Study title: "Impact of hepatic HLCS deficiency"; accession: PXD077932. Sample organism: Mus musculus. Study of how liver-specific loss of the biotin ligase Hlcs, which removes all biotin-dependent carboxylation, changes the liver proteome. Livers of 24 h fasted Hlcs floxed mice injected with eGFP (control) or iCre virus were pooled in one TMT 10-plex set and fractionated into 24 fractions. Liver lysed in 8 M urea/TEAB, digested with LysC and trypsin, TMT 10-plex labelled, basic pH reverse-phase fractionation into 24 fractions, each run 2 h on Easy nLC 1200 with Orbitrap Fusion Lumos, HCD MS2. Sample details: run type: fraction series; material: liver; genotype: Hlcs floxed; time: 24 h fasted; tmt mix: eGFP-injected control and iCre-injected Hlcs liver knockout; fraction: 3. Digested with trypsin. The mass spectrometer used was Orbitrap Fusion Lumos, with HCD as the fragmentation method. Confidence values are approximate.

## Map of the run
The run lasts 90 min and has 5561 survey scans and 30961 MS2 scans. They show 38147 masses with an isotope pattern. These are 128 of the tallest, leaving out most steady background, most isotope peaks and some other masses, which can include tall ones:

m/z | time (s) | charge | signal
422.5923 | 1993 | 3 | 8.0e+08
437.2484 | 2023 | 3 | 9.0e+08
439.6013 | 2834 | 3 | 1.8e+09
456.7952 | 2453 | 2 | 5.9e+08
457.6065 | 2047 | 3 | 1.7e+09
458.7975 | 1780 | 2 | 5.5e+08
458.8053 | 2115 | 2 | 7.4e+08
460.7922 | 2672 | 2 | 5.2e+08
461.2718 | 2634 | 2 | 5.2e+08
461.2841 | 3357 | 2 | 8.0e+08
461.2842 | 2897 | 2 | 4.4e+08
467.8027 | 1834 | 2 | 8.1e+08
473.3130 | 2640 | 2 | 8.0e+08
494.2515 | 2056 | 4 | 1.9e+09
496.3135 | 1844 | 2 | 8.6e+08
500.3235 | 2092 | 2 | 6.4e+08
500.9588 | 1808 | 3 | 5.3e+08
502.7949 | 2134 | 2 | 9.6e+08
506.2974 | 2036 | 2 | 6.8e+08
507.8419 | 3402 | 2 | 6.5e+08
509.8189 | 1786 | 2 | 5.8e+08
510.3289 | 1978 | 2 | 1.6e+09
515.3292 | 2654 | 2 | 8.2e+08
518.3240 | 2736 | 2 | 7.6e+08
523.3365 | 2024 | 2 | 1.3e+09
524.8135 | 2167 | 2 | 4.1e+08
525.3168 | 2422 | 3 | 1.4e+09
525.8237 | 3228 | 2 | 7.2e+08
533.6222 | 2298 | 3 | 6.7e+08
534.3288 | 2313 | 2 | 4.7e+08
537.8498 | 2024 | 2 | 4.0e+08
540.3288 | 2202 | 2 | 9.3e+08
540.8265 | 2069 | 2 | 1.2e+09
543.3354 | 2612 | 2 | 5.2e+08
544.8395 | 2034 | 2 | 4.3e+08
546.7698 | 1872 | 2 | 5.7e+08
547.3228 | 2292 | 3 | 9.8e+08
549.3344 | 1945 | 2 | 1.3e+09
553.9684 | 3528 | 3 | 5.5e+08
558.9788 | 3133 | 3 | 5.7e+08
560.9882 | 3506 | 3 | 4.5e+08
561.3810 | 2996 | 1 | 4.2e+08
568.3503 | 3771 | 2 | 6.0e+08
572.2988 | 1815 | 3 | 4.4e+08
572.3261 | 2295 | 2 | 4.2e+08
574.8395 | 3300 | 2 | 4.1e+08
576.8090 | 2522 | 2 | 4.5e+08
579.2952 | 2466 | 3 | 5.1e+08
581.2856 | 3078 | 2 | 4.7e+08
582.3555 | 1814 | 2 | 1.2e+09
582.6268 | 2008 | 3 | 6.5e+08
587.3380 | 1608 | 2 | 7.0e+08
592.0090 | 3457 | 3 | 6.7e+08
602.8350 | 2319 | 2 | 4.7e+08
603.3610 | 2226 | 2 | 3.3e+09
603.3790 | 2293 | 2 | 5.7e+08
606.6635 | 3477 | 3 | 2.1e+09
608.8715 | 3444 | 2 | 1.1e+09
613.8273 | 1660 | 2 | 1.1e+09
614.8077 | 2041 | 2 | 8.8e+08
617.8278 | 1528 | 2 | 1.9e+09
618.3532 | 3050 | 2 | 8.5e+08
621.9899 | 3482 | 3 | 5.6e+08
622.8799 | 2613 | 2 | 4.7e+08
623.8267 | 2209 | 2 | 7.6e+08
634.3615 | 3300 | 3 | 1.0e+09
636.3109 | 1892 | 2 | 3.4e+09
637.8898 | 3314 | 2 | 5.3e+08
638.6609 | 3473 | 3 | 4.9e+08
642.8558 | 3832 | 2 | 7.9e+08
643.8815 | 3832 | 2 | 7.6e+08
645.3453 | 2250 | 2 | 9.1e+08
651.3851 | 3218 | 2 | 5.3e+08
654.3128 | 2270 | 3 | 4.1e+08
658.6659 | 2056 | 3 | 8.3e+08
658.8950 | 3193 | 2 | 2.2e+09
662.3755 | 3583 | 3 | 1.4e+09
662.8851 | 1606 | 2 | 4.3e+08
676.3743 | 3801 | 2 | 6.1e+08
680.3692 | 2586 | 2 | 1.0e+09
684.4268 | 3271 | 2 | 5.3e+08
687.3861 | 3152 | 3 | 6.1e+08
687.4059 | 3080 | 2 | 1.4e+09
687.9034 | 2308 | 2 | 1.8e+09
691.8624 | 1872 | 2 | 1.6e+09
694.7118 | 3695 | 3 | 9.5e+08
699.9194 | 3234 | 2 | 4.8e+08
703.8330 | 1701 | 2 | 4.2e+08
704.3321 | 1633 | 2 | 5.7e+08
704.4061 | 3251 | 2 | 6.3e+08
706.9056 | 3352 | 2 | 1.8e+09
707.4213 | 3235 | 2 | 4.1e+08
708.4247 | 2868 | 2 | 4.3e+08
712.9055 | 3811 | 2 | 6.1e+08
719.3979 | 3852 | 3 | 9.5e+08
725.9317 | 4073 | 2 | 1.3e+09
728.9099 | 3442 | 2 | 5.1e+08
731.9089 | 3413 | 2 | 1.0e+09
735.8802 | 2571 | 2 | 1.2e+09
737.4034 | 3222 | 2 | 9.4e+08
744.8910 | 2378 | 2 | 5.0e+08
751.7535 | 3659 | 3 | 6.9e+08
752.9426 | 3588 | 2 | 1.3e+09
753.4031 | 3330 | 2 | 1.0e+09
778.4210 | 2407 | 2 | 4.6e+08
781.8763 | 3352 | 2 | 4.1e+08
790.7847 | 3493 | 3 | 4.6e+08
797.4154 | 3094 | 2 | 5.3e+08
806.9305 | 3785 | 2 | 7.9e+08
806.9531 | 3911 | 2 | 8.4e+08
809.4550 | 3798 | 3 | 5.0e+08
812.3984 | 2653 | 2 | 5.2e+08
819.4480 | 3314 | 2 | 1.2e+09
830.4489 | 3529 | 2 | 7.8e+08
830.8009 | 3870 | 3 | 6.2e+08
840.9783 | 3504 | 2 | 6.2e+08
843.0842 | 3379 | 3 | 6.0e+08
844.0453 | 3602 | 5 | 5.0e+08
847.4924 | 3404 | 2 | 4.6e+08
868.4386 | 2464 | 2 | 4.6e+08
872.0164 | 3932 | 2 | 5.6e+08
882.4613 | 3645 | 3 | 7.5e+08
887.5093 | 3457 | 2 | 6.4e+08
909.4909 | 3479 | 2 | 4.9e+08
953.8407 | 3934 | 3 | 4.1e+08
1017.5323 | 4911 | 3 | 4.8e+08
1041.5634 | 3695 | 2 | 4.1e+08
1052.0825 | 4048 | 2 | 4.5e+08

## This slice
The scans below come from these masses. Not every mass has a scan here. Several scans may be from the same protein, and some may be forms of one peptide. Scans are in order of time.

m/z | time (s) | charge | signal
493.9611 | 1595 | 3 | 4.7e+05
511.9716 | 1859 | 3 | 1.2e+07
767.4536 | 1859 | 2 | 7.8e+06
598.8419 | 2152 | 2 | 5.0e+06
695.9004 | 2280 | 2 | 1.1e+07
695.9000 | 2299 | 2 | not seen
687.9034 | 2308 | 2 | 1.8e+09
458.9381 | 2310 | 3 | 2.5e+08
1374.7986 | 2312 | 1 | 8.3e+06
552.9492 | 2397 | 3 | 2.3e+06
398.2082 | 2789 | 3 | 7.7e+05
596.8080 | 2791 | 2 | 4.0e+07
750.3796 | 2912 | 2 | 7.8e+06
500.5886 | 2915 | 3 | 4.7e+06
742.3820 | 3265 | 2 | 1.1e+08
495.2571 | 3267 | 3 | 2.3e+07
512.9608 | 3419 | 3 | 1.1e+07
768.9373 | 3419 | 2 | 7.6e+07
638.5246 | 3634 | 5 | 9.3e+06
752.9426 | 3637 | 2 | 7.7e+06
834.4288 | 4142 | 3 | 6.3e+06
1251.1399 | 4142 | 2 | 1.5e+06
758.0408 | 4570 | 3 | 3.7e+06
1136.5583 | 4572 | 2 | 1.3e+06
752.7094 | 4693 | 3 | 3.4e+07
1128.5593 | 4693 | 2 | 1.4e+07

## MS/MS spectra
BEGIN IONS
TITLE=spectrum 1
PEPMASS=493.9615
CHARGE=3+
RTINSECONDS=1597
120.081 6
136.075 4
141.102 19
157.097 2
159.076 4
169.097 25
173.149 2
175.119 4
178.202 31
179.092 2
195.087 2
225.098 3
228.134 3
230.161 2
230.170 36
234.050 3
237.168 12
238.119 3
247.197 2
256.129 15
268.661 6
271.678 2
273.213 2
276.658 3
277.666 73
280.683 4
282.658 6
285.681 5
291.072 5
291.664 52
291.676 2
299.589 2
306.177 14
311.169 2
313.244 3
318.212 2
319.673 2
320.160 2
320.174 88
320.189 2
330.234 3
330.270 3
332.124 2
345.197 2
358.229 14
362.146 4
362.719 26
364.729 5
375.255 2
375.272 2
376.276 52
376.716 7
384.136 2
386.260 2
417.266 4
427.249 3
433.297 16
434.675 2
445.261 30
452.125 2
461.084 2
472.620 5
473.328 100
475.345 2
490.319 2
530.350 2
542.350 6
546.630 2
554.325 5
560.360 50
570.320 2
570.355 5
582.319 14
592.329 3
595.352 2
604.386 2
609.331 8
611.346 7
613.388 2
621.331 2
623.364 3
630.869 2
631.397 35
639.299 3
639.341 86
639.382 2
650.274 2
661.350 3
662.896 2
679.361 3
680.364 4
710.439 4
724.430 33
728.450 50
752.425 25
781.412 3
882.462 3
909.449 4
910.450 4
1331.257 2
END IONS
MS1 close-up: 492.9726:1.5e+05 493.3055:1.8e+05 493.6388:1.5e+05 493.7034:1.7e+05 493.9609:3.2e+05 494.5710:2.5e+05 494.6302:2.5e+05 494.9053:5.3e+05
Possible sequences:
1. (+229.16)-QSHGIPASPK(+229.16) | 0.99
Marked peaks: 141.10 [int PA-CO] | 159.08 [int AS] | 169.10 [int PA] | 195.09 [int HG] | 225.10 [int SH] | 230.17 [whole tag] | 237.17 [y2++] | 238.12 [int PAS-H2O] | 256.13 [int PAS] | 271.68 [y3-H2O++] | 280.68 [y3++] | 282.66 [b3-H2O++] | 291.66 [b3++] | 311.17 [b4-H2O++] | 320.17 [b4++] | 330.23 [a1] | 358.23 [b1] | 364.73 [y5++] | 376.28 [y1] | 376.72 [b5++] | 417.27 [a2] | 427.25 [b2-H2O] | 445.26 [b2] | 473.33 [y2] | 542.35 [y3-H2O] | 554.33 [a3] | 560.36 [y3] | 582.32 [b3] | 611.35 [a4] | 613.39 [y4-H2O] | 621.33 [b4-H2O] | 631.40 [y4] | 639.34 [b4] | 710.44 [y5-H2O] | 724.43 [a5] | 728.45 [y5] | 752.43 [b5]

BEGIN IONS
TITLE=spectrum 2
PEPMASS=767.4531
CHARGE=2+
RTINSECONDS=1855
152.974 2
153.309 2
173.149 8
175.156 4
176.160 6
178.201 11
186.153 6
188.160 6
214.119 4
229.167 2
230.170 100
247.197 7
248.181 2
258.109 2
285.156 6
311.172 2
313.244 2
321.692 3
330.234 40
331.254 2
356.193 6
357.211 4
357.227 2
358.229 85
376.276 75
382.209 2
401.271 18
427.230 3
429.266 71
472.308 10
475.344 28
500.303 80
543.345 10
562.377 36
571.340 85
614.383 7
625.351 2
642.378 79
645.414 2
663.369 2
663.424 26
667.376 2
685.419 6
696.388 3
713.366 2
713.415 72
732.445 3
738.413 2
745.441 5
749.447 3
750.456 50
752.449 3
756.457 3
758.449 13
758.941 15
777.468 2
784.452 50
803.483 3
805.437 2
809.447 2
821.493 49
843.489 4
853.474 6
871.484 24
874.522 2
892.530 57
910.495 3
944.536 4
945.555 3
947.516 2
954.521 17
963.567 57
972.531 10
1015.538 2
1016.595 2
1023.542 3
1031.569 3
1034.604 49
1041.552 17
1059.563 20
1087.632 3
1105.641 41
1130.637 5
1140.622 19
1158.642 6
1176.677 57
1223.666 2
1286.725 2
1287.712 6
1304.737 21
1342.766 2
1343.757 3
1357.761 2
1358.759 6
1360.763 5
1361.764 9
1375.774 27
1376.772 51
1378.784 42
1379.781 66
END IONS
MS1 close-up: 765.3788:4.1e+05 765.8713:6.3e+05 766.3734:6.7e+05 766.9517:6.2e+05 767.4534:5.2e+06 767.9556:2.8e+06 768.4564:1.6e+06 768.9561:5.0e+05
Possible sequences:
1. (+229.16)-QAAAAAASTSVK(+229.16) | 0.99
Marked peaks: 214.12 [int AAA] | 230.17 [whole tag] | 285.16 [int AAAA] | 330.23 [a1] | 358.23 [b1] | 376.28 [y1] | 401.27 [a2] | 429.27 [b2] | 472.31 [a3] | 475.34 [y2] | 500.30 [b3] | 543.35 [a4] | 562.38 [y3] | 571.34 [b4] | 614.38 [a5] | 625.35 [b5-NH3] | 642.38 [b5] | 645.41 [y4-H2O] | 663.42 [y4] | 685.42 [a6] | 696.39 [b6-NH3] | 713.42 [b6] | 732.45 [y5-H2O] | 750.46 [y5] | 756.46 [a7] | 758.45 [parent-H2O++] | 758.94 [parent-NH3++] | 784.45 [b7] | 803.48 [y6-H2O] | 821.49 [y6] | 843.49 [a8] | 853.47 [b8-H2O] | 871.48 [b8] | 874.52 [y7-H2O] | 892.53 [y7] | 944.54 [a9] | 945.56 [y8-H2O] | 954.52 [b9-H2O] | 963.57 [y8] | 972.53 [b9] | 1016.60 [y9-H2O] | 1031.57 [a10] | 1034.60 [y9] | 1041.55 [b10-H2O] | 1059.56 [b10] | 1087.63 [y10-H2O] | 1105.64 [y10] | 1130.64 [a11] | 1140.62 [b11-H2O] | 1158.64 [b11] | 1176.68 [y11]

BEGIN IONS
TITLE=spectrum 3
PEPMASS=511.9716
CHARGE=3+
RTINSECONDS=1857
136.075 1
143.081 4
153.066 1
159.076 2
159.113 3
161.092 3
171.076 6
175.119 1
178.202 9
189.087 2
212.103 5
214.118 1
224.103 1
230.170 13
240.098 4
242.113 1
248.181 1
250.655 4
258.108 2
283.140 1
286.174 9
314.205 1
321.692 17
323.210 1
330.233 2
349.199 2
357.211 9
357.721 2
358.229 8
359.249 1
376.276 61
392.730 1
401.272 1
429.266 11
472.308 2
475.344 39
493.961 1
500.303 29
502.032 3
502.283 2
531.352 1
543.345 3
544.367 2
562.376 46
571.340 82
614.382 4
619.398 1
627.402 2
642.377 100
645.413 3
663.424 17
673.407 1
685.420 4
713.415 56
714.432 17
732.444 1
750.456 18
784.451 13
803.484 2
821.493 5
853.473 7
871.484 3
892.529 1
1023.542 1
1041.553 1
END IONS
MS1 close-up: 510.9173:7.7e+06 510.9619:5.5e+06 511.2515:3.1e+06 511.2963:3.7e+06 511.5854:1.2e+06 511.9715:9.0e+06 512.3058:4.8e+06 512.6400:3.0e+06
The same neutral mass as scan 2, at another charge and at about the same time. Recurring here: scan 2's b8, y1, y2, y3, y4, y5, y6 and y7.
Possible sequences:
1. (+229.16)-QAAAAAASTSVK(+229.16) | 0.99
Marked peaks: 143.08 [int AA] | 159.08 [int AS] | 161.09 [int ST-CO] | 171.08 [int ST-H2O] | 189.09 [int ST] | 214.12 [int AAA] | 230.17 [whole tag] | 323.21 [y4-H2O++] | 330.23 [a1] | 358.23 [b1] | 359.25 [y1-NH3] | 376.28 [y1] | 401.27 [a2] | 429.27 [b2] | 472.31 [a3] | 475.34 [y2] | 500.30 [b3] | 543.35 [a4] | 544.37 [y3-H2O] | 562.38 [y3] | 571.34 [b4] | 614.38 [a5] | 642.38 [b5] | 645.41 [y4-H2O] | 663.42 [y4] | 685.42 [a6] | 713.42 [b6] | 732.44 [y5-H2O] | 750.46 [y5] | 784.45 [b7] | 803.48 [y6-H2O] | 821.49 [y6] | 853.47 [b8-H2O] | 871.48 [b8] | 892.53 [y7] | 1041.55 [b10-H2O]

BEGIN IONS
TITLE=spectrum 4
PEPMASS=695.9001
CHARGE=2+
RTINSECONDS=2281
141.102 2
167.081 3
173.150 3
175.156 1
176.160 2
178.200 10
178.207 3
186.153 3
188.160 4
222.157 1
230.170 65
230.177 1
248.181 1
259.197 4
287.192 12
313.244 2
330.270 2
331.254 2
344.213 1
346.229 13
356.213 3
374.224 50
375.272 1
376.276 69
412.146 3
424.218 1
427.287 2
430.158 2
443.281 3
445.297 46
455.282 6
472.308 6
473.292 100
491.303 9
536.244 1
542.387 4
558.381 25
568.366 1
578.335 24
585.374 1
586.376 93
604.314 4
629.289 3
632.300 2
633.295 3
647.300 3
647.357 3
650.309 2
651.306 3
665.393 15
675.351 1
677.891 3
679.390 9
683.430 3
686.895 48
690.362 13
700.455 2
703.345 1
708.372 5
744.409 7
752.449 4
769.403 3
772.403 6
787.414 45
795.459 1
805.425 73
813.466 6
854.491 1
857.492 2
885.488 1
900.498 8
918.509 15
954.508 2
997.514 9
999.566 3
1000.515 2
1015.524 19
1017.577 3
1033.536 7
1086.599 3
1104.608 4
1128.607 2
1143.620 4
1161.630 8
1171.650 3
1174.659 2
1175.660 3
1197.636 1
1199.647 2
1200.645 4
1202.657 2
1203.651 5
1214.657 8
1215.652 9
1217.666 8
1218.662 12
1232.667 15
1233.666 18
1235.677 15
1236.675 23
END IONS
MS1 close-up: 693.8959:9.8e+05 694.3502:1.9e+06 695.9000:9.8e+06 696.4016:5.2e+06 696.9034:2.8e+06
Possible sequences: none found

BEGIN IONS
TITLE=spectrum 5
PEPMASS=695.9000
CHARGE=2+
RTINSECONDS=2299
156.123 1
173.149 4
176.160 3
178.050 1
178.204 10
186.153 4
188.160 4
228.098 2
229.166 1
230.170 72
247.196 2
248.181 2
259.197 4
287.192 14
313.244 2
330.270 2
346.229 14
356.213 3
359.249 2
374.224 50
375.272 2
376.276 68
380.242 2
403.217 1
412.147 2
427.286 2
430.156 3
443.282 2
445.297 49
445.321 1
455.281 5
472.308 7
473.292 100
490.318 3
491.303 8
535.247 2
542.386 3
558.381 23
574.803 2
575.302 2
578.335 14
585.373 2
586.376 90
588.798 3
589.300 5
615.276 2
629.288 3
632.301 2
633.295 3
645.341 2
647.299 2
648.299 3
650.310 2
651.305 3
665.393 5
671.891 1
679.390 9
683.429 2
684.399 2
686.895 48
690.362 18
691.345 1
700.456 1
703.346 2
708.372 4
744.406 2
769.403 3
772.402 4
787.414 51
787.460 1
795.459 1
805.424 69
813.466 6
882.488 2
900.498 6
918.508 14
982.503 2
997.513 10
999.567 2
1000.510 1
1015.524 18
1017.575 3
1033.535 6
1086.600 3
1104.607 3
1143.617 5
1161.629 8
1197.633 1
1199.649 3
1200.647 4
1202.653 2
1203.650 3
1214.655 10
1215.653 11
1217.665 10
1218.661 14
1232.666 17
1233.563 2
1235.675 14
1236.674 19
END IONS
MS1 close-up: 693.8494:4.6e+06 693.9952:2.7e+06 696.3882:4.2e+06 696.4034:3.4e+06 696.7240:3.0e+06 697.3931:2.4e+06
Possible sequences: unassigned

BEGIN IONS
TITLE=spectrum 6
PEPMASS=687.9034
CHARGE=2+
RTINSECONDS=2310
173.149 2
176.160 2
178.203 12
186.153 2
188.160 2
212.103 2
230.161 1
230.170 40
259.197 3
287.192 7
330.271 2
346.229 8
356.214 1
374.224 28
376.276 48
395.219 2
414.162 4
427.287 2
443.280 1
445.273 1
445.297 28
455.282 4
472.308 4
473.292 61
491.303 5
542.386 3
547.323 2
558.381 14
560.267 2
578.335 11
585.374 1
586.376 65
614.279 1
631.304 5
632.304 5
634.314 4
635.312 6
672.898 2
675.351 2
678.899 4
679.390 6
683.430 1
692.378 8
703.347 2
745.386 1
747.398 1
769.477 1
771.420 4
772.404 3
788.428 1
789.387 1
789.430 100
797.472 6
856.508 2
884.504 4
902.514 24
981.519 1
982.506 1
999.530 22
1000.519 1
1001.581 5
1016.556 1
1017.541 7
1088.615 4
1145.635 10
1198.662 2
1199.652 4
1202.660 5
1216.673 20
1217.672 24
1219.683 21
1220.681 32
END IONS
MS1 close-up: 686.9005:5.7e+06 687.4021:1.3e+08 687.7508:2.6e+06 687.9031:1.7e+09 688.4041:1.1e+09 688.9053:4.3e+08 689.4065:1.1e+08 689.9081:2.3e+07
Possible sequences:
1. (+229.16)-GSVLPNSDK(+229.16) | 0.99
Marked peaks: 212.10 [int PN] | 230.17 [whole tag] | 259.20 [a1] | 287.19 [b1] | 346.23 [a2] | 356.21 [b2-H2O] | 374.22 [b2] | 376.28 [y1] | 395.22 [y5++] | 414.16 [int PNSD] | 445.30 [a3] | 455.28 [b3-H2O] | 473.29 [b3] | 491.30 [y2] | 558.38 [a4] | 578.34 [y3] | 586.38 [b4] | 675.35 [y4-NH3] | 678.90 [parent-H2O++] | 679.39 [parent-NH3++] | 683.43 [b5] | 692.38 [y4] | 769.48 [a6] | 771.42 [y5-H2O] | 772.40 [y5-NH3] | 789.43 [y5] | 797.47 [b6] | 856.51 [a7] | 884.50 [b7] | 902.51 [y6] | 981.52 [b8-H2O] | 982.51 [b8-NH3] | 999.53 [b8] | 1001.58 [y7] | 1088.62 [y8]

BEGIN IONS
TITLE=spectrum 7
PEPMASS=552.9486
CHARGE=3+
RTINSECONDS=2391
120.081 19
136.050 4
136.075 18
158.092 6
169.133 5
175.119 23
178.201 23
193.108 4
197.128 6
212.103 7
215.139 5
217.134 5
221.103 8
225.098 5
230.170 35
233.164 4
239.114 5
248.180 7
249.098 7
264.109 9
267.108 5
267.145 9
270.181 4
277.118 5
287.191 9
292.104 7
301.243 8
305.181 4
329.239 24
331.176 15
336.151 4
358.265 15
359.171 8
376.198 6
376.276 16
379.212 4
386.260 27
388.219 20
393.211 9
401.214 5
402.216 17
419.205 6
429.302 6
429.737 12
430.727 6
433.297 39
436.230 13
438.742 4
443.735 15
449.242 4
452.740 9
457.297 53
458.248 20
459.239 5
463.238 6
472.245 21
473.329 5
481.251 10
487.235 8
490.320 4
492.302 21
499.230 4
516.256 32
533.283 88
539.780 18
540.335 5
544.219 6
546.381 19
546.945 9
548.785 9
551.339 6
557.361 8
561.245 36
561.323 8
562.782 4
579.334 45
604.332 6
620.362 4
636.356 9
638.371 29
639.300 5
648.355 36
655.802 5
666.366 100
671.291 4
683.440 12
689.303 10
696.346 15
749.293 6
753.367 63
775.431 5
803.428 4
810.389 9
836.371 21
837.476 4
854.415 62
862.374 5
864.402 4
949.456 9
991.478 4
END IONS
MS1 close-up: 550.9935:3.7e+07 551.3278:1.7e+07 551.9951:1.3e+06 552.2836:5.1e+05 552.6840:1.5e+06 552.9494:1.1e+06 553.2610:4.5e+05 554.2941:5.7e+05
Possible sequences:
1. (+229.16)-VYSSHTGYPGGFR | 0.99
Marked peaks: 120.08 [imm F] | 136.08 [imm Y] | 158.09 [y1-NH3] | 175.12 [y1] | 212.10 [int PGG] | 221.10 [int HT-H2O] | 225.10 [int SH] | 230.17 [whole tag] | 239.11 [int HT] | 267.15 [y5++] | 301.24 [a1] | 329.24 [b1] | 359.17 [int PGGF] | 379.21 [y3] | 393.21 [b5-H2O++] | 402.22 [b5++] | 419.21 [y4-NH3] | 436.23 [y4] | 443.74 [b6-H2O++] | 452.74 [b6++] | 472.25 [b7-H2O++] | 481.25 [b7++] | 487.24 [y9-H2O++] | 492.30 [b2] | 516.26 [y5-NH3] | 533.28 [y5] | 546.95 [parent-H2O+++] | 551.34 [a3] | 561.32 [b3-H2O] | 562.78 [b8++] | 579.33 [b3] | 638.37 [a4] | 648.36 [b4-H2O] | 655.80 [y12-H2O++] | 666.37 [b4] | 696.35 [y6] | 753.37 [y7] | 775.43 [a5] | 803.43 [b5] | 854.42 [y8] | 991.48 [y9]

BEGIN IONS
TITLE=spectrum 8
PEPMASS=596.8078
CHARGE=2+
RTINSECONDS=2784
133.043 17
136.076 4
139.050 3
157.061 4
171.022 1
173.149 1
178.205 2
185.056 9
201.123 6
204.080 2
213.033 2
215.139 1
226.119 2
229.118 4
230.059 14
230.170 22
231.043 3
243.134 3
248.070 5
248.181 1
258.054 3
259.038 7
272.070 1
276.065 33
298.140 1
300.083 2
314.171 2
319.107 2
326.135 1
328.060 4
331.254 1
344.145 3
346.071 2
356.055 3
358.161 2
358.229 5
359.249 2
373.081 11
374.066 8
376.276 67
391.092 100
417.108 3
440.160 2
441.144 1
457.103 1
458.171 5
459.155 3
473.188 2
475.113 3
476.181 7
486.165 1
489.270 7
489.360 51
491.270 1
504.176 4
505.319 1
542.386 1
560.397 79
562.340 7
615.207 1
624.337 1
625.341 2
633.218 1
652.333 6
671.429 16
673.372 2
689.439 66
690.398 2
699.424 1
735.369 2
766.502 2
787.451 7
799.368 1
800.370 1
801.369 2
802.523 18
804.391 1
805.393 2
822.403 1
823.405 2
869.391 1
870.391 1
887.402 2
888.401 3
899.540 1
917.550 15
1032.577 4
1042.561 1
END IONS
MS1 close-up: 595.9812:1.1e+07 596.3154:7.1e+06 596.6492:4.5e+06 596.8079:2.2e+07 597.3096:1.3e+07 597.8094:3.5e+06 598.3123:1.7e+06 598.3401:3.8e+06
Possible sequences:
1. C(+57.02)DDLEALK(+229.16) | 0.99
Marked peaks: 133.04 [a1] | 201.12 [int DL-CO] | 215.14 [int LE-CO] | 229.12 [int DL] | 230.17 [whole tag] | 243.13 [int LE] | 248.07 [a2] | 258.05 [b2-H2O] | 276.07 [b2] | 314.17 [int LEA] | 344.15 [int DDL] | 358.16 [int DLE] | 359.25 [y1-NH3] | 373.08 [b3-H2O] | 376.28 [y1] | 391.09 [b3] | 473.19 [int DDLE] | 476.18 [a4] | 486.17 [b4-H2O] | 489.36 [y2] | 504.18 [b4] | 542.39 [y3-H2O] | 560.40 [y3] | 615.21 [b5-H2O] | 633.22 [b5] | 671.43 [y4-H2O] | 689.44 [y4] | 802.52 [y5] | 899.54 [y6-H2O] | 917.55 [y6] | 1032.58 [y7]

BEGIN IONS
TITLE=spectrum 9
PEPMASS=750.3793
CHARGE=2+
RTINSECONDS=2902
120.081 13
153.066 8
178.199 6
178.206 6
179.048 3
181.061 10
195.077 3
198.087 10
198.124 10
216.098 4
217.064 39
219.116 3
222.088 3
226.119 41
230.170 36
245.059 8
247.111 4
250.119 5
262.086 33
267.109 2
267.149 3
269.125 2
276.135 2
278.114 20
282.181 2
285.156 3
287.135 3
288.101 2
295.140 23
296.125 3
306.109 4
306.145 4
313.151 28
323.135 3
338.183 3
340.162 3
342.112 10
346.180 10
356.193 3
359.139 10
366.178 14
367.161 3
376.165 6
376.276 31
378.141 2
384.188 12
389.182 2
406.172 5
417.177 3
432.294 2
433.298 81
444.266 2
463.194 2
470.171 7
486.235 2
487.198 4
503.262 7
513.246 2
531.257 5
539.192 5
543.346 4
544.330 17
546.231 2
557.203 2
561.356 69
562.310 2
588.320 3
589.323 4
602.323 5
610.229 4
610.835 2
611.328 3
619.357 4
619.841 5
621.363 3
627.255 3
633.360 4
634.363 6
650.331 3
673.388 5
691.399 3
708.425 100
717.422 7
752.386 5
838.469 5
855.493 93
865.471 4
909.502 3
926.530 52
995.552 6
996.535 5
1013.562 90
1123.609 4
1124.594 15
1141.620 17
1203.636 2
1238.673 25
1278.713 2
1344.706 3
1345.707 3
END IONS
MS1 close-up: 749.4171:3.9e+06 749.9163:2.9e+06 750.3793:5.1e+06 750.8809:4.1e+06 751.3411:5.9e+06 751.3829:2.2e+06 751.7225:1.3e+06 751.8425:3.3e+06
Possible sequences:
1. M(+15.99)NPQSAFFQGK(+229.16) | 0.99
Marked peaks: 120.08 [imm F] | 198.09 [b2-CH4SO] | 198.12 [int PQ-CO] | 216.10 [int QS] | 226.12 [int PQ] | 230.17 [whole tag] | 245.06 [b2-NH3] | 262.09 [b2] | 269.13 [int QSA-H2O] | 276.14 [int FQ] | 287.14 [int QSA] | 295.14 [b3-CH4SO] | 306.15 [int SAF] | 313.15 [int PQS] | 340.16 [int NPQ] | 342.11 [b3-NH3] | 359.14 [b3] | 376.28 [y1] | 384.19 [int PQSA] | 433.30 [y2] | 470.17 [b4-NH3] | 487.20 [b4] | 531.26 [int PQSAF] | 543.35 [y3-H2O] | 544.33 [y3-NH3] | 557.20 [b5-NH3] | 561.36 [y3] | 562.31 [y8-H2O++] | 610.84 [y9-H2O++] | 611.33 [y9-NH3++] | 619.84 [y9++] | 627.26 [b6-H2O] | 691.40 [y4-NH3] | 708.43 [y4] | 838.47 [y5-NH3] | 855.49 [y5] | 909.50 [y6-NH3] | 926.53 [y6] | 995.55 [y7-H2O] | 996.54 [y7-NH3] | 1013.56 [y7] | 1123.61 [y8-H2O] | 1124.59 [y8-NH3] | 1141.62 [y8] | 1238.67 [y9]

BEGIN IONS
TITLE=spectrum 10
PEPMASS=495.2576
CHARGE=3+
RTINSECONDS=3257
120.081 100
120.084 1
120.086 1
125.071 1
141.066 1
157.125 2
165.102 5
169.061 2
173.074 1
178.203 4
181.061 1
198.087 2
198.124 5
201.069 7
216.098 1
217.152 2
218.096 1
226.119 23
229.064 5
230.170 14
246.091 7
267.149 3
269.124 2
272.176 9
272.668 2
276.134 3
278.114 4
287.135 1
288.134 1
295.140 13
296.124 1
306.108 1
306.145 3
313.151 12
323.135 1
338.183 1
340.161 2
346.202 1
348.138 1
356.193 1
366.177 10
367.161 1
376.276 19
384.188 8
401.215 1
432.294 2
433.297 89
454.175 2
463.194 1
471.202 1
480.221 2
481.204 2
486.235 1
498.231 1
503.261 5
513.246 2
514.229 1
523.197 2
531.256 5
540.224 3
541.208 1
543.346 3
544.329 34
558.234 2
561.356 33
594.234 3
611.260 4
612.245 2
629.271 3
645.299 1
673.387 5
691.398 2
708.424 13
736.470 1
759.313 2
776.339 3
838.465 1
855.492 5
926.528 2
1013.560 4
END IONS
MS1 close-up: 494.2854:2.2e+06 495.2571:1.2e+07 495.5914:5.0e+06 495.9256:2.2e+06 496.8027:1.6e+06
Compared with scan 9, this peptide measures about 15.99 Da lighter. Shared peaks include that scan's y1, y2, y3, y4, y5, y6 and y7. Moved by the same mass: scan 9's b2 to 246.09, b4 to 471.20.
Possible sequences:
1. MNPQSAFFQGK(+229.16) | 0.99
Marked peaks: 120.08 [imm F] | 198.09 [int QS-H2O] | 198.12 [int PQ-CO] | 216.10 [int QS] | 217.15 [y2++] | 218.10 [a2] | 226.12 [int PQ] | 229.06 [b2-NH3] | 230.17 [whole tag] | 246.09 [b2] | 269.12 [int QSA-H2O] | 272.67 [y3-NH3++] | 276.13 [int FQ] | 287.14 [int QSA] | 288.13 [int SAF-H2O] | 295.14 [int PQS-H2O] | 306.15 [int SAF] | 313.15 [int PQS] | 340.16 [int NPQ] | 346.20 [y4-NH3++] | 376.28 [y1] | 384.19 [int PQSA] | 433.30 [y2] | 454.18 [b4-NH3] | 471.20 [b4] | 480.22 [int FFQG] | 531.26 [int PQSAF] | 540.22 [b5-H2O] | 541.21 [b5-NH3] | 543.35 [y3-H2O] | 544.33 [y3-NH3] | 558.23 [b5] | 561.36 [y3] | 611.26 [b6-H2O] | 612.25 [b6-NH3] | 629.27 [b6] | 691.40 [y4-NH3] | 708.42 [y4] | 759.31 [b7-NH3] | 776.34 [b7] | 838.47 [y5-NH3] | 855.49 [y5] | 926.53 [y6] | 1013.56 [y7]

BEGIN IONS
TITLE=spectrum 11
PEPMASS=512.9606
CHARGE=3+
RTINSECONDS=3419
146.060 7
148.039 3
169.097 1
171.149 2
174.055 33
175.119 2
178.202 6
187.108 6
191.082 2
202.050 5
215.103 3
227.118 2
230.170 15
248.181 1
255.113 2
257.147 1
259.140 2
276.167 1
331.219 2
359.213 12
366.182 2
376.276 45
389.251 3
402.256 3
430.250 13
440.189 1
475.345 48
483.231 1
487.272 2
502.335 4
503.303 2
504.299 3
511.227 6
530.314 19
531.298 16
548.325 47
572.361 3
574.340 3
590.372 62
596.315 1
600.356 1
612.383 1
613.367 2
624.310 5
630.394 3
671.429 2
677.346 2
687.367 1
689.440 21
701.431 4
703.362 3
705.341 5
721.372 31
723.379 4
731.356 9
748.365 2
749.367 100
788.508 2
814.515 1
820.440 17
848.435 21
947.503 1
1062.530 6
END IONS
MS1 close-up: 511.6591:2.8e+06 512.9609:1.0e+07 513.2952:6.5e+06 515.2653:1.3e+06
Possible sequences:
1. (+229.16)-EATW(+31.99)VVDVK(+229.16) | 0.90
Marked peaks: 187.11 [int VD-CO] | 215.10 [int VD] | 230.17 [whole tag] | 331.22 [a1] | 359.21 [b1] | 376.28 [y1] | 402.26 [a2] | 430.25 [b2] | 475.35 [y2] | 503.30 [a3] | 531.30 [b3] | 572.36 [y3-H2O] | 590.37 [y3] | 671.43 [y4-H2O] | 689.44 [y4] | 721.37 [a4] | 731.36 [b4-H2O] | 749.37 [b4] | 788.51 [y5] | 820.44 [a5] | 848.44 [b5] | 947.50 [b6] | 1062.53 [b7]

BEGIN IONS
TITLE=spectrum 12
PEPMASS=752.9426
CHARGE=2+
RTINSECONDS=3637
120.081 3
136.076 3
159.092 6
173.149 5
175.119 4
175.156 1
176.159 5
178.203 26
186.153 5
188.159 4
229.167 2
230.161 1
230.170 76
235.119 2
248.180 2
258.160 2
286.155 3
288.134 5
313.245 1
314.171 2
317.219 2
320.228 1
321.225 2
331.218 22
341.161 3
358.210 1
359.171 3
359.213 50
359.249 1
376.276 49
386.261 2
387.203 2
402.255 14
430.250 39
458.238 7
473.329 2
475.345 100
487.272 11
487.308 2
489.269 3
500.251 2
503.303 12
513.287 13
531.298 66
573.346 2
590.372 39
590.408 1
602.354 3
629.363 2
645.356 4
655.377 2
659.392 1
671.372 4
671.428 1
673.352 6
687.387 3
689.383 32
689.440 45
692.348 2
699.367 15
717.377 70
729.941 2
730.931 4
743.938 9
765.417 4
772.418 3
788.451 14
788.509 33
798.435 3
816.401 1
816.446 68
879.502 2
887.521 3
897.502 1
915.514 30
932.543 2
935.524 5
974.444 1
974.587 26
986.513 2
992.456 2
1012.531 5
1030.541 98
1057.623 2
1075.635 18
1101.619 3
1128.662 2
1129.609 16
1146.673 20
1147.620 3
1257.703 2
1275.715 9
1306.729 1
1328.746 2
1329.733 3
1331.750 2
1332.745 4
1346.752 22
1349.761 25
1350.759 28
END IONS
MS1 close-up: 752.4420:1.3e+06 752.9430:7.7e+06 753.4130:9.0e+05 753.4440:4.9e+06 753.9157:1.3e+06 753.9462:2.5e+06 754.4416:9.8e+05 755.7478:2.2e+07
Relative to scan 11, the neutral mass is about 31.99 Da lighter. The peaks in common include that scan's b1, b2, b3, y1, y2, y3, y4 and y5. Moved by the same mass: that scan's b4 to 717.38, b5 to 816.45, b6 to 915.51, b7 to 1030.54.
Possible sequences:
1. (+229.16)-EATWVVDVK(+229.16) | 0.99
Marked peaks: 159.09 [imm W] | 230.17 [whole tag] | 258.16 [int WV-CO] | 286.16 [int WV] | 288.13 [int TW] | 314.17 [int VVD] | 331.22 [a1] | 341.16 [int ATW-H2O] | 359.17 [int ATW] | 359.21 [b1] | 359.25 [y1-NH3] | 376.28 [y1] | 387.20 [int TWV] | 402.26 [a2] | 430.25 [b2] | 458.24 [int ATWV] | 475.35 [y2] | 500.25 [int WVVD] | 503.30 [a3] | 513.29 [b3-H2O] | 531.30 [b3] | 573.35 [y3-NH3] | 590.37 [y3] | 671.43 [y4-H2O] | 689.38 [a4] | 689.44 [y4] | 699.37 [b4-H2O] | 717.38 [b4] | 743.94 [parent-H2O++] | 788.45 [a5] | 788.51 [y5] | 798.44 [b5-H2O] | 816.45 [b5] | 887.52 [a6] | 897.50 [b6-H2O] | 915.51 [b6] | 974.59 [y6] | 1012.53 [b7-H2O] | 1030.54 [b7] | 1057.62 [y7-H2O] | 1075.64 [y7] | 1101.62 [a8] | 1128.66 [y8-H2O] | 1129.61 [b8] | 1146.67 [y8]

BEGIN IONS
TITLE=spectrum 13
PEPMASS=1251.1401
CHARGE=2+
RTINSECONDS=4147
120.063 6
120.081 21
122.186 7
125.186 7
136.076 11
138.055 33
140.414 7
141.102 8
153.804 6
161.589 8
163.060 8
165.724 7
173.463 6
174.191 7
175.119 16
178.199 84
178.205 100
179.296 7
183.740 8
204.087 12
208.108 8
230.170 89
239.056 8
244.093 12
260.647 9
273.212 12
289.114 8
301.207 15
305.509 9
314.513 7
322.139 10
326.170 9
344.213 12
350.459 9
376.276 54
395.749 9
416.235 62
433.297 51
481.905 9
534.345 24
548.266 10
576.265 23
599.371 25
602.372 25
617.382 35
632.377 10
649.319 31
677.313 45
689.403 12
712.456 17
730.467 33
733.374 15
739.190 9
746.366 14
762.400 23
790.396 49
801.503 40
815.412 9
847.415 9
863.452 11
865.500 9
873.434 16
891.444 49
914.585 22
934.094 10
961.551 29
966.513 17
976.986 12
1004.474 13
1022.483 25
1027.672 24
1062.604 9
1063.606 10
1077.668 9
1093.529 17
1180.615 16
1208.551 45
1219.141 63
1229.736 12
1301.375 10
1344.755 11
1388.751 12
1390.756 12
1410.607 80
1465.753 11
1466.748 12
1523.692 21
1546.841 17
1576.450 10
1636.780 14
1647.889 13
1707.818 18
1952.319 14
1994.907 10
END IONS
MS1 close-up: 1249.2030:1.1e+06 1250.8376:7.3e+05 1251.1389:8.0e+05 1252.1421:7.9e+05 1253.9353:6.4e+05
Possible sequences:
1. (+229.16)-ADC(+57.02)TITMADSDLLALM(+15.99)TGK(+229.16) | 0.99
Marked peaks: 230.17 [whole tag] | 273.21 [a1] | 301.21 [b1] | 376.28 [y1] | 416.24 [b2] | 433.30 [y2] | 534.35 [y3] | 548.27 [a3] | 576.27 [b3] | 617.38 [y4-CH4SO] | 649.32 [a4] | 677.31 [b4] | 730.47 [y5-CH4SO] | 762.40 [a5] | 790.40 [b5] | 801.50 [y6-CH4SO] | 863.45 [a6] | 865.50 [y6] | 873.43 [b6-H2O] | 891.44 [b6] | 914.59 [y7-CH4SO] | 961.55 [y7-NH3] | 1004.47 [b7-H2O] | 1022.48 [b7] | 1027.67 [y8-CH4SO] | 1093.53 [b8] | 1208.55 [b9] | 1219.14 [parent-CH4SO++] | 1229.74 [y10-CH4SO] | 1344.76 [y11-CH4SO] | 1390.76 [y11-H2O] | 1410.61 [b11] | 1523.69 [b12] | 1546.84 [y13-CH4SO] | 1636.78 [b13] | 1647.89 [y14-CH4SO] | 1707.82 [b14]

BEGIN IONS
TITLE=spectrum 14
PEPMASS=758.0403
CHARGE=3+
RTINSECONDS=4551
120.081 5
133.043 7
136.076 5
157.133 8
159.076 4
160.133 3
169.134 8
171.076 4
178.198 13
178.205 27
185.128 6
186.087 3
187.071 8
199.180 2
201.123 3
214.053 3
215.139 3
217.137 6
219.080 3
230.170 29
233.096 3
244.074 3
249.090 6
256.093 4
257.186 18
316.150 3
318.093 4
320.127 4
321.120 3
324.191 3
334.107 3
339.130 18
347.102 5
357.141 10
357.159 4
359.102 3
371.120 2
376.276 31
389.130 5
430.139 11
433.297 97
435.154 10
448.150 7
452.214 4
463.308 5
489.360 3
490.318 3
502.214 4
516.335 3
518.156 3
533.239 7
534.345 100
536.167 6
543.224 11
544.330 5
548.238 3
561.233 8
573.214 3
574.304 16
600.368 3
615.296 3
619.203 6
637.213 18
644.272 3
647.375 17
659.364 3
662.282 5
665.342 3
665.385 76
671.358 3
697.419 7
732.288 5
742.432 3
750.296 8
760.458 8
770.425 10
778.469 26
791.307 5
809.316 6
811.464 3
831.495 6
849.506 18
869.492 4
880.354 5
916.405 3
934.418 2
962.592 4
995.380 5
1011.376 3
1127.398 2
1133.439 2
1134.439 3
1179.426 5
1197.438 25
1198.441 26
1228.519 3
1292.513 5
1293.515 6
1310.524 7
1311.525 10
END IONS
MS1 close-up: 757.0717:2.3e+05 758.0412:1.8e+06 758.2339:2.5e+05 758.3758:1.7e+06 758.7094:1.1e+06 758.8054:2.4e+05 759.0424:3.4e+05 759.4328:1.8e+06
Against scan 13, the neutral mass is about 229.17 Da lighter. Shared peaks include that scan's y1, y2 and y3. Shifted by that mass: scan 13's b2 to 187.07, b3 to 347.10, b4 to 448.15, b5 to 561.23, b6 to 662.28.
Possible sequences:
1. ADC(+57.02)TITM(+15.99)ADSDLLALMTGK(+229.16) | 0.99
Marked peaks: 133.04 [imm C(cam)] | 157.13 [int LA-CO] | 159.08 [a2] | 185.13 [int LA] | 187.07 [b2] | 215.14 [int TI] | 219.08 [int M(+15.99)A] | 230.17 [whole tag] | 233.10 [int MT] | 249.09 [int TM(+15.99)] | 316.15 [int SDL] | 318.09 [int DSD] | 320.13 [int TM(+15.99)A] | 324.19 [y4-H2O++] | 334.11 [int M(+15.99)AD] | 347.10 [b3] | 376.28 [y1] | 389.13 [int ADSD] | 430.14 [b4-H2O] | 433.30 [y2] | 435.15 [int TM(+15.99)AD] | 448.15 [b4] | 516.34 [y3-H2O] | 533.24 [a5] | 534.35 [y3] | 543.22 [b5-H2O] | 561.23 [b5] | 644.27 [b6-H2O] | 647.38 [y4-H2O] | 662.28 [b6] | 665.39 [y4] | 760.46 [y5-H2O] | 778.47 [y5] | 791.31 [b7-H2O] | 809.32 [b7] | 831.50 [y6-H2O] | 849.51 [y6] | 880.35 [b8] | 962.59 [y7] | 995.38 [b9] | 1133.44 [b11-CH4SO] | 1134.44 [b11-CH4SO isotope] | 1179.43 [b11-H2O] | 1197.44 [b11] | 1198.44 [b11 isotope] | 1292.51 [b12-H2O] | 1293.52 [b12-H2O isotope] | 1310.52 [b12] | 1311.53 [b12 isotope]

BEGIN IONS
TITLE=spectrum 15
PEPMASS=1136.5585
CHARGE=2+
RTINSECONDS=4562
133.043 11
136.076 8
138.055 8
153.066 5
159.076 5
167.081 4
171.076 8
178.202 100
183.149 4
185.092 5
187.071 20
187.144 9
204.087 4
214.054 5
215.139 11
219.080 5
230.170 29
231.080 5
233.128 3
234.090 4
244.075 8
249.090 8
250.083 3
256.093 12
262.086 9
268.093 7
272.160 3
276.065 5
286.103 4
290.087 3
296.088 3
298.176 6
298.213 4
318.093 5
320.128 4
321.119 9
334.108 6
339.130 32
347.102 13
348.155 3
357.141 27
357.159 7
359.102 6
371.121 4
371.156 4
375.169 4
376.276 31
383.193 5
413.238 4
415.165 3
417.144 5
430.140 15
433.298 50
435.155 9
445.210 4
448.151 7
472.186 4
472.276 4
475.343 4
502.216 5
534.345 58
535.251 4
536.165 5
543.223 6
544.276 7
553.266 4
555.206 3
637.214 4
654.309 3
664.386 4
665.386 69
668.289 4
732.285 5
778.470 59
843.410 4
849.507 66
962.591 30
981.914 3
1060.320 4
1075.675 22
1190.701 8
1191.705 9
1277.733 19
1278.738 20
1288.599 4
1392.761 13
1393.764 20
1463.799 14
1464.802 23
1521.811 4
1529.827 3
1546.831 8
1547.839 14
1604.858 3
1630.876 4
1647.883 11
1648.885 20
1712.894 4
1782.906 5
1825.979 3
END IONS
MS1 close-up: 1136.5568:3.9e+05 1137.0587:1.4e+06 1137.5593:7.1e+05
Same neutral mass as scan 14, in a different charge state and at about the same time. Shared peaks include scan 14's b4, y1, y2, y3, y4, y5, y6 and y7.
Possible sequences:
1. ADC(+57.02)TITM(+15.99)ADSDLLALMTGK(+229.16) | 0.99
Marked peaks: 133.04 [imm C(cam)] | 159.08 [a2] | 187.07 [b2] | 187.14 [int TI-CO] | 215.14 [int TI] | 219.08 [int M(+15.99)A] | 230.17 [whole tag] | 231.08 [int TM(+15.99)-H2O] | 234.09 [int C(+57.02)T-CO] | 244.08 [int C(+57.02)T-H2O] | 249.09 [int TM(+15.99)] | 262.09 [int C(+57.02)T] | 276.07 [int DC(+57.02)] | 298.21 [int LLA] | 318.09 [int DSD] | 320.13 [int TM(+15.99)A] | 334.11 [int M(+15.99)AD] | 347.10 [b3] | 357.16 [int C(+57.02)TI-H2O] | 375.17 [int C(+57.02)TI] | 376.28 [y1] | 413.24 [int DLLA] | 430.14 [b4-H2O] | 433.30 [y2] | 435.16 [int TM(+15.99)AD] | 448.15 [b4] | 534.35 [y3] | 543.22 [b5-H2O] | 665.39 [y4] | 778.47 [y5] | 849.51 [y6] | 962.59 [y7] | 1075.68 [y8] | 1190.70 [y9] | 1191.71 [y9 isotope] | 1277.73 [y10] | 1278.74 [y10 isotope] | 1392.76 [y11] | 1393.76 [y11 isotope] | 1463.80 [y12] | 1464.80 [y12 isotope] | 1546.83 [y13-CH4SO] | 1547.84 [y13-CH4SO isotope] | 1647.88 [y14-CH4SO] | 1648.89 [y14-CH4SO isotope]

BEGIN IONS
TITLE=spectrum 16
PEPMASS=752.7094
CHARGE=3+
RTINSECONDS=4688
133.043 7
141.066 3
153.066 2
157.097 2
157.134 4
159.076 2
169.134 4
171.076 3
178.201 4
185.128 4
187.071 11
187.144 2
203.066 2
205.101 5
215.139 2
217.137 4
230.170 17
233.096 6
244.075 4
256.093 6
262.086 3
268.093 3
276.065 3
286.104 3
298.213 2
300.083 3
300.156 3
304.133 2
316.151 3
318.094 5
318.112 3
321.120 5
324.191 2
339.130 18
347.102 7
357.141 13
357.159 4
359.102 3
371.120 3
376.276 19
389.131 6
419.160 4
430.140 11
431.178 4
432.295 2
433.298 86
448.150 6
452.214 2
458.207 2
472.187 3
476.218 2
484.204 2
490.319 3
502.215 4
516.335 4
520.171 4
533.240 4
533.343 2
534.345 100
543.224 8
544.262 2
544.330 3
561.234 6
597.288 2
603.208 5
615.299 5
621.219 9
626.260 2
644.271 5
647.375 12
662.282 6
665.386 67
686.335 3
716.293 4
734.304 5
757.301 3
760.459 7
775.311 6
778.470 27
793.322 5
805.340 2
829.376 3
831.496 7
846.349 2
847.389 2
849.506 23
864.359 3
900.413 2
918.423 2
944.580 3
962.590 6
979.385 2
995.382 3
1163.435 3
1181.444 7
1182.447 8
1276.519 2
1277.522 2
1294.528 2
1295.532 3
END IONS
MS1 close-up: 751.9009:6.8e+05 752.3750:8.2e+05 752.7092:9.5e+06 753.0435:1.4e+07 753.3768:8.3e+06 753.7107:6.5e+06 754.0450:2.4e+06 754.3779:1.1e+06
Compared with scan 14, the neutral mass is about 15.99 Da lighter. The peaks in common include that scan's b6, y1, y2, y3, y4, y5, y6 and y7. Moved by the same mass: scan 14's b7 to 793.32, b8 to 864.36, b9 to 979.39, b11 to 1181.44, b12 to 1294.53.
Possible sequences:
1. ADC(+57.02)TITMADSDLLALMTGK(+229.16) | 0.99
Marked peaks: 133.04 [imm C(cam)] | 157.13 [int LA-CO] | 159.08 [a2] | 185.13 [int LA] | 187.07 [b2] | 187.14 [int TI-CO] | 203.07 [int DS] | 205.10 [int TM-CO] | 215.14 [int TI] | 230.17 [whole tag] | 233.10 [int TM] | 244.08 [int C(+57.02)T-H2O] | 262.09 [int C(+57.02)T] | 276.07 [int DC(+57.02)] | 298.21 [int LLA] | 300.08 [int DSD-H2O] | 304.13 [int TMA] | 316.15 [int SDL] | 318.09 [int DSD] | 318.11 [int MAD] | 324.19 [y4-H2O++] | 347.10 [b3] | 376.28 [y1] | 389.13 [int ADSD] | 419.16 [int TMAD] | 430.14 [b4-H2O] | 431.18 [int DSDL] | 433.30 [y2] | 448.15 [b4] | 476.22 [int C(+57.02)TIT] | 516.34 [y3-H2O] | 533.24 [a5] | 534.35 [y3] | 543.22 [b5-H2O] | 561.23 [b5] | 644.27 [b6-H2O] | 647.38 [y4-H2O] | 662.28 [b6] | 665.39 [y4] | 760.46 [y5-H2O] | 775.31 [b7-H2O] | 778.47 [y5] | 793.32 [b7] | 831.50 [y6-H2O] | 846.35 [b8-H2O] | 849.51 [y6] | 864.36 [b8] | 944.58 [y7-H2O] | 962.59 [y7] | 979.39 [b9] | 1163.44 [b11-H2O] | 1181.44 [b11] | 1182.45 [b11 isotope] | 1276.52 [b12-H2O] | 1277.52 [b12-H2O isotope] | 1294.53 [b12] | 1295.53 [b12 isotope]

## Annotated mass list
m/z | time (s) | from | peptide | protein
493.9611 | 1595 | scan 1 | (+229.16)-QSHGIPASPK(+229.16) | Itgb1
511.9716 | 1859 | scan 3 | (+229.16)-QAAAAAASTSVK(+229.16) | Ndufa6
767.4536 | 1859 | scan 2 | (+229.16)-QAAAAAASTSVK(+229.16) | Ndufa6
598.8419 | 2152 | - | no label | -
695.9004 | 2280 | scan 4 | no label | -
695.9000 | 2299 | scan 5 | no label | -
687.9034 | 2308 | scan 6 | (+229.16)-GSVLPNSDK(+229.16) | Scp2
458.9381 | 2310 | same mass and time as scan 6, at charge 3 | (+229.16)-GSVLPNSDK(+229.16) | Scp2
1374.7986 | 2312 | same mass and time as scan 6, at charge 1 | (+229.16)-GSVLPNSDK(+229.16) | Scp2
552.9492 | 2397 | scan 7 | (+229.16)-VYSSHTGYPGGFR | Mrpl13
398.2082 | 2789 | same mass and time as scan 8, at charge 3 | C(+57.02)DDLEALK(+229.16) | Itgb1
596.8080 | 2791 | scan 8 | C(+57.02)DDLEALK(+229.16) | Itgb1
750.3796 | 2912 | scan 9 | M(+15.99)NPQSAFFQGK(+229.16) | Scp2
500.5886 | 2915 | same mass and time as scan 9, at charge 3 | M(+15.99)NPQSAFFQGK(+229.16) | Scp2
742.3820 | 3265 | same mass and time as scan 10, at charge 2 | MNPQSAFFQGK(+229.16) | Scp2
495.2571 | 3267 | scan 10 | MNPQSAFFQGK(+229.16) | Scp2
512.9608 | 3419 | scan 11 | (+229.16)-EATW(+31.99)VVDVK(+229.16) | Scp2
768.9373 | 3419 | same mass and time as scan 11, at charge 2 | (+229.16)-EATW(+31.99)VVDVK(+229.16) | Scp2
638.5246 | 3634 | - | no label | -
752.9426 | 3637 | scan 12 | (+229.16)-EATWVVDVK(+229.16) | Scp2
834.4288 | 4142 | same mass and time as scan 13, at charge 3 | (+229.16)-ADC(+57.02)TITMADSDLLALM(+15.99)TGK(+229.16) | Scp2
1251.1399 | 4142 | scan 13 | (+229.16)-ADC(+57.02)TITMADSDLLALM(+15.99)TGK(+229.16) | Scp2
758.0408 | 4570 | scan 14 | ADC(+57.02)TITM(+15.99)ADSDLLALMTGK(+229.16) | Scp2
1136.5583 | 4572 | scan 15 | ADC(+57.02)TITM(+15.99)ADSDLLALMTGK(+229.16) | Scp2
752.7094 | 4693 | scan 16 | ADC(+57.02)TITMADSDLLALMTGK(+229.16) | Scp2
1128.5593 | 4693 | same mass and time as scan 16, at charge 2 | ADC(+57.02)TITMADSDLLALMTGK(+229.16) | Scp2

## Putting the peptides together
- Scans 1 and 8: 2 peptides of Integrin beta-1 (Itgb1, P09055). These scans cover residues 64-71 and 467-476 of its 798 residues.
- Scans 6, 9, 10, 11, 12, 13, 14, 15 and 16: 4 peptides of Sterol carrier protein 2 (Scp2, P32020). These scans cover residues 471-479, 483-491 and 493-522 of its 547 residues.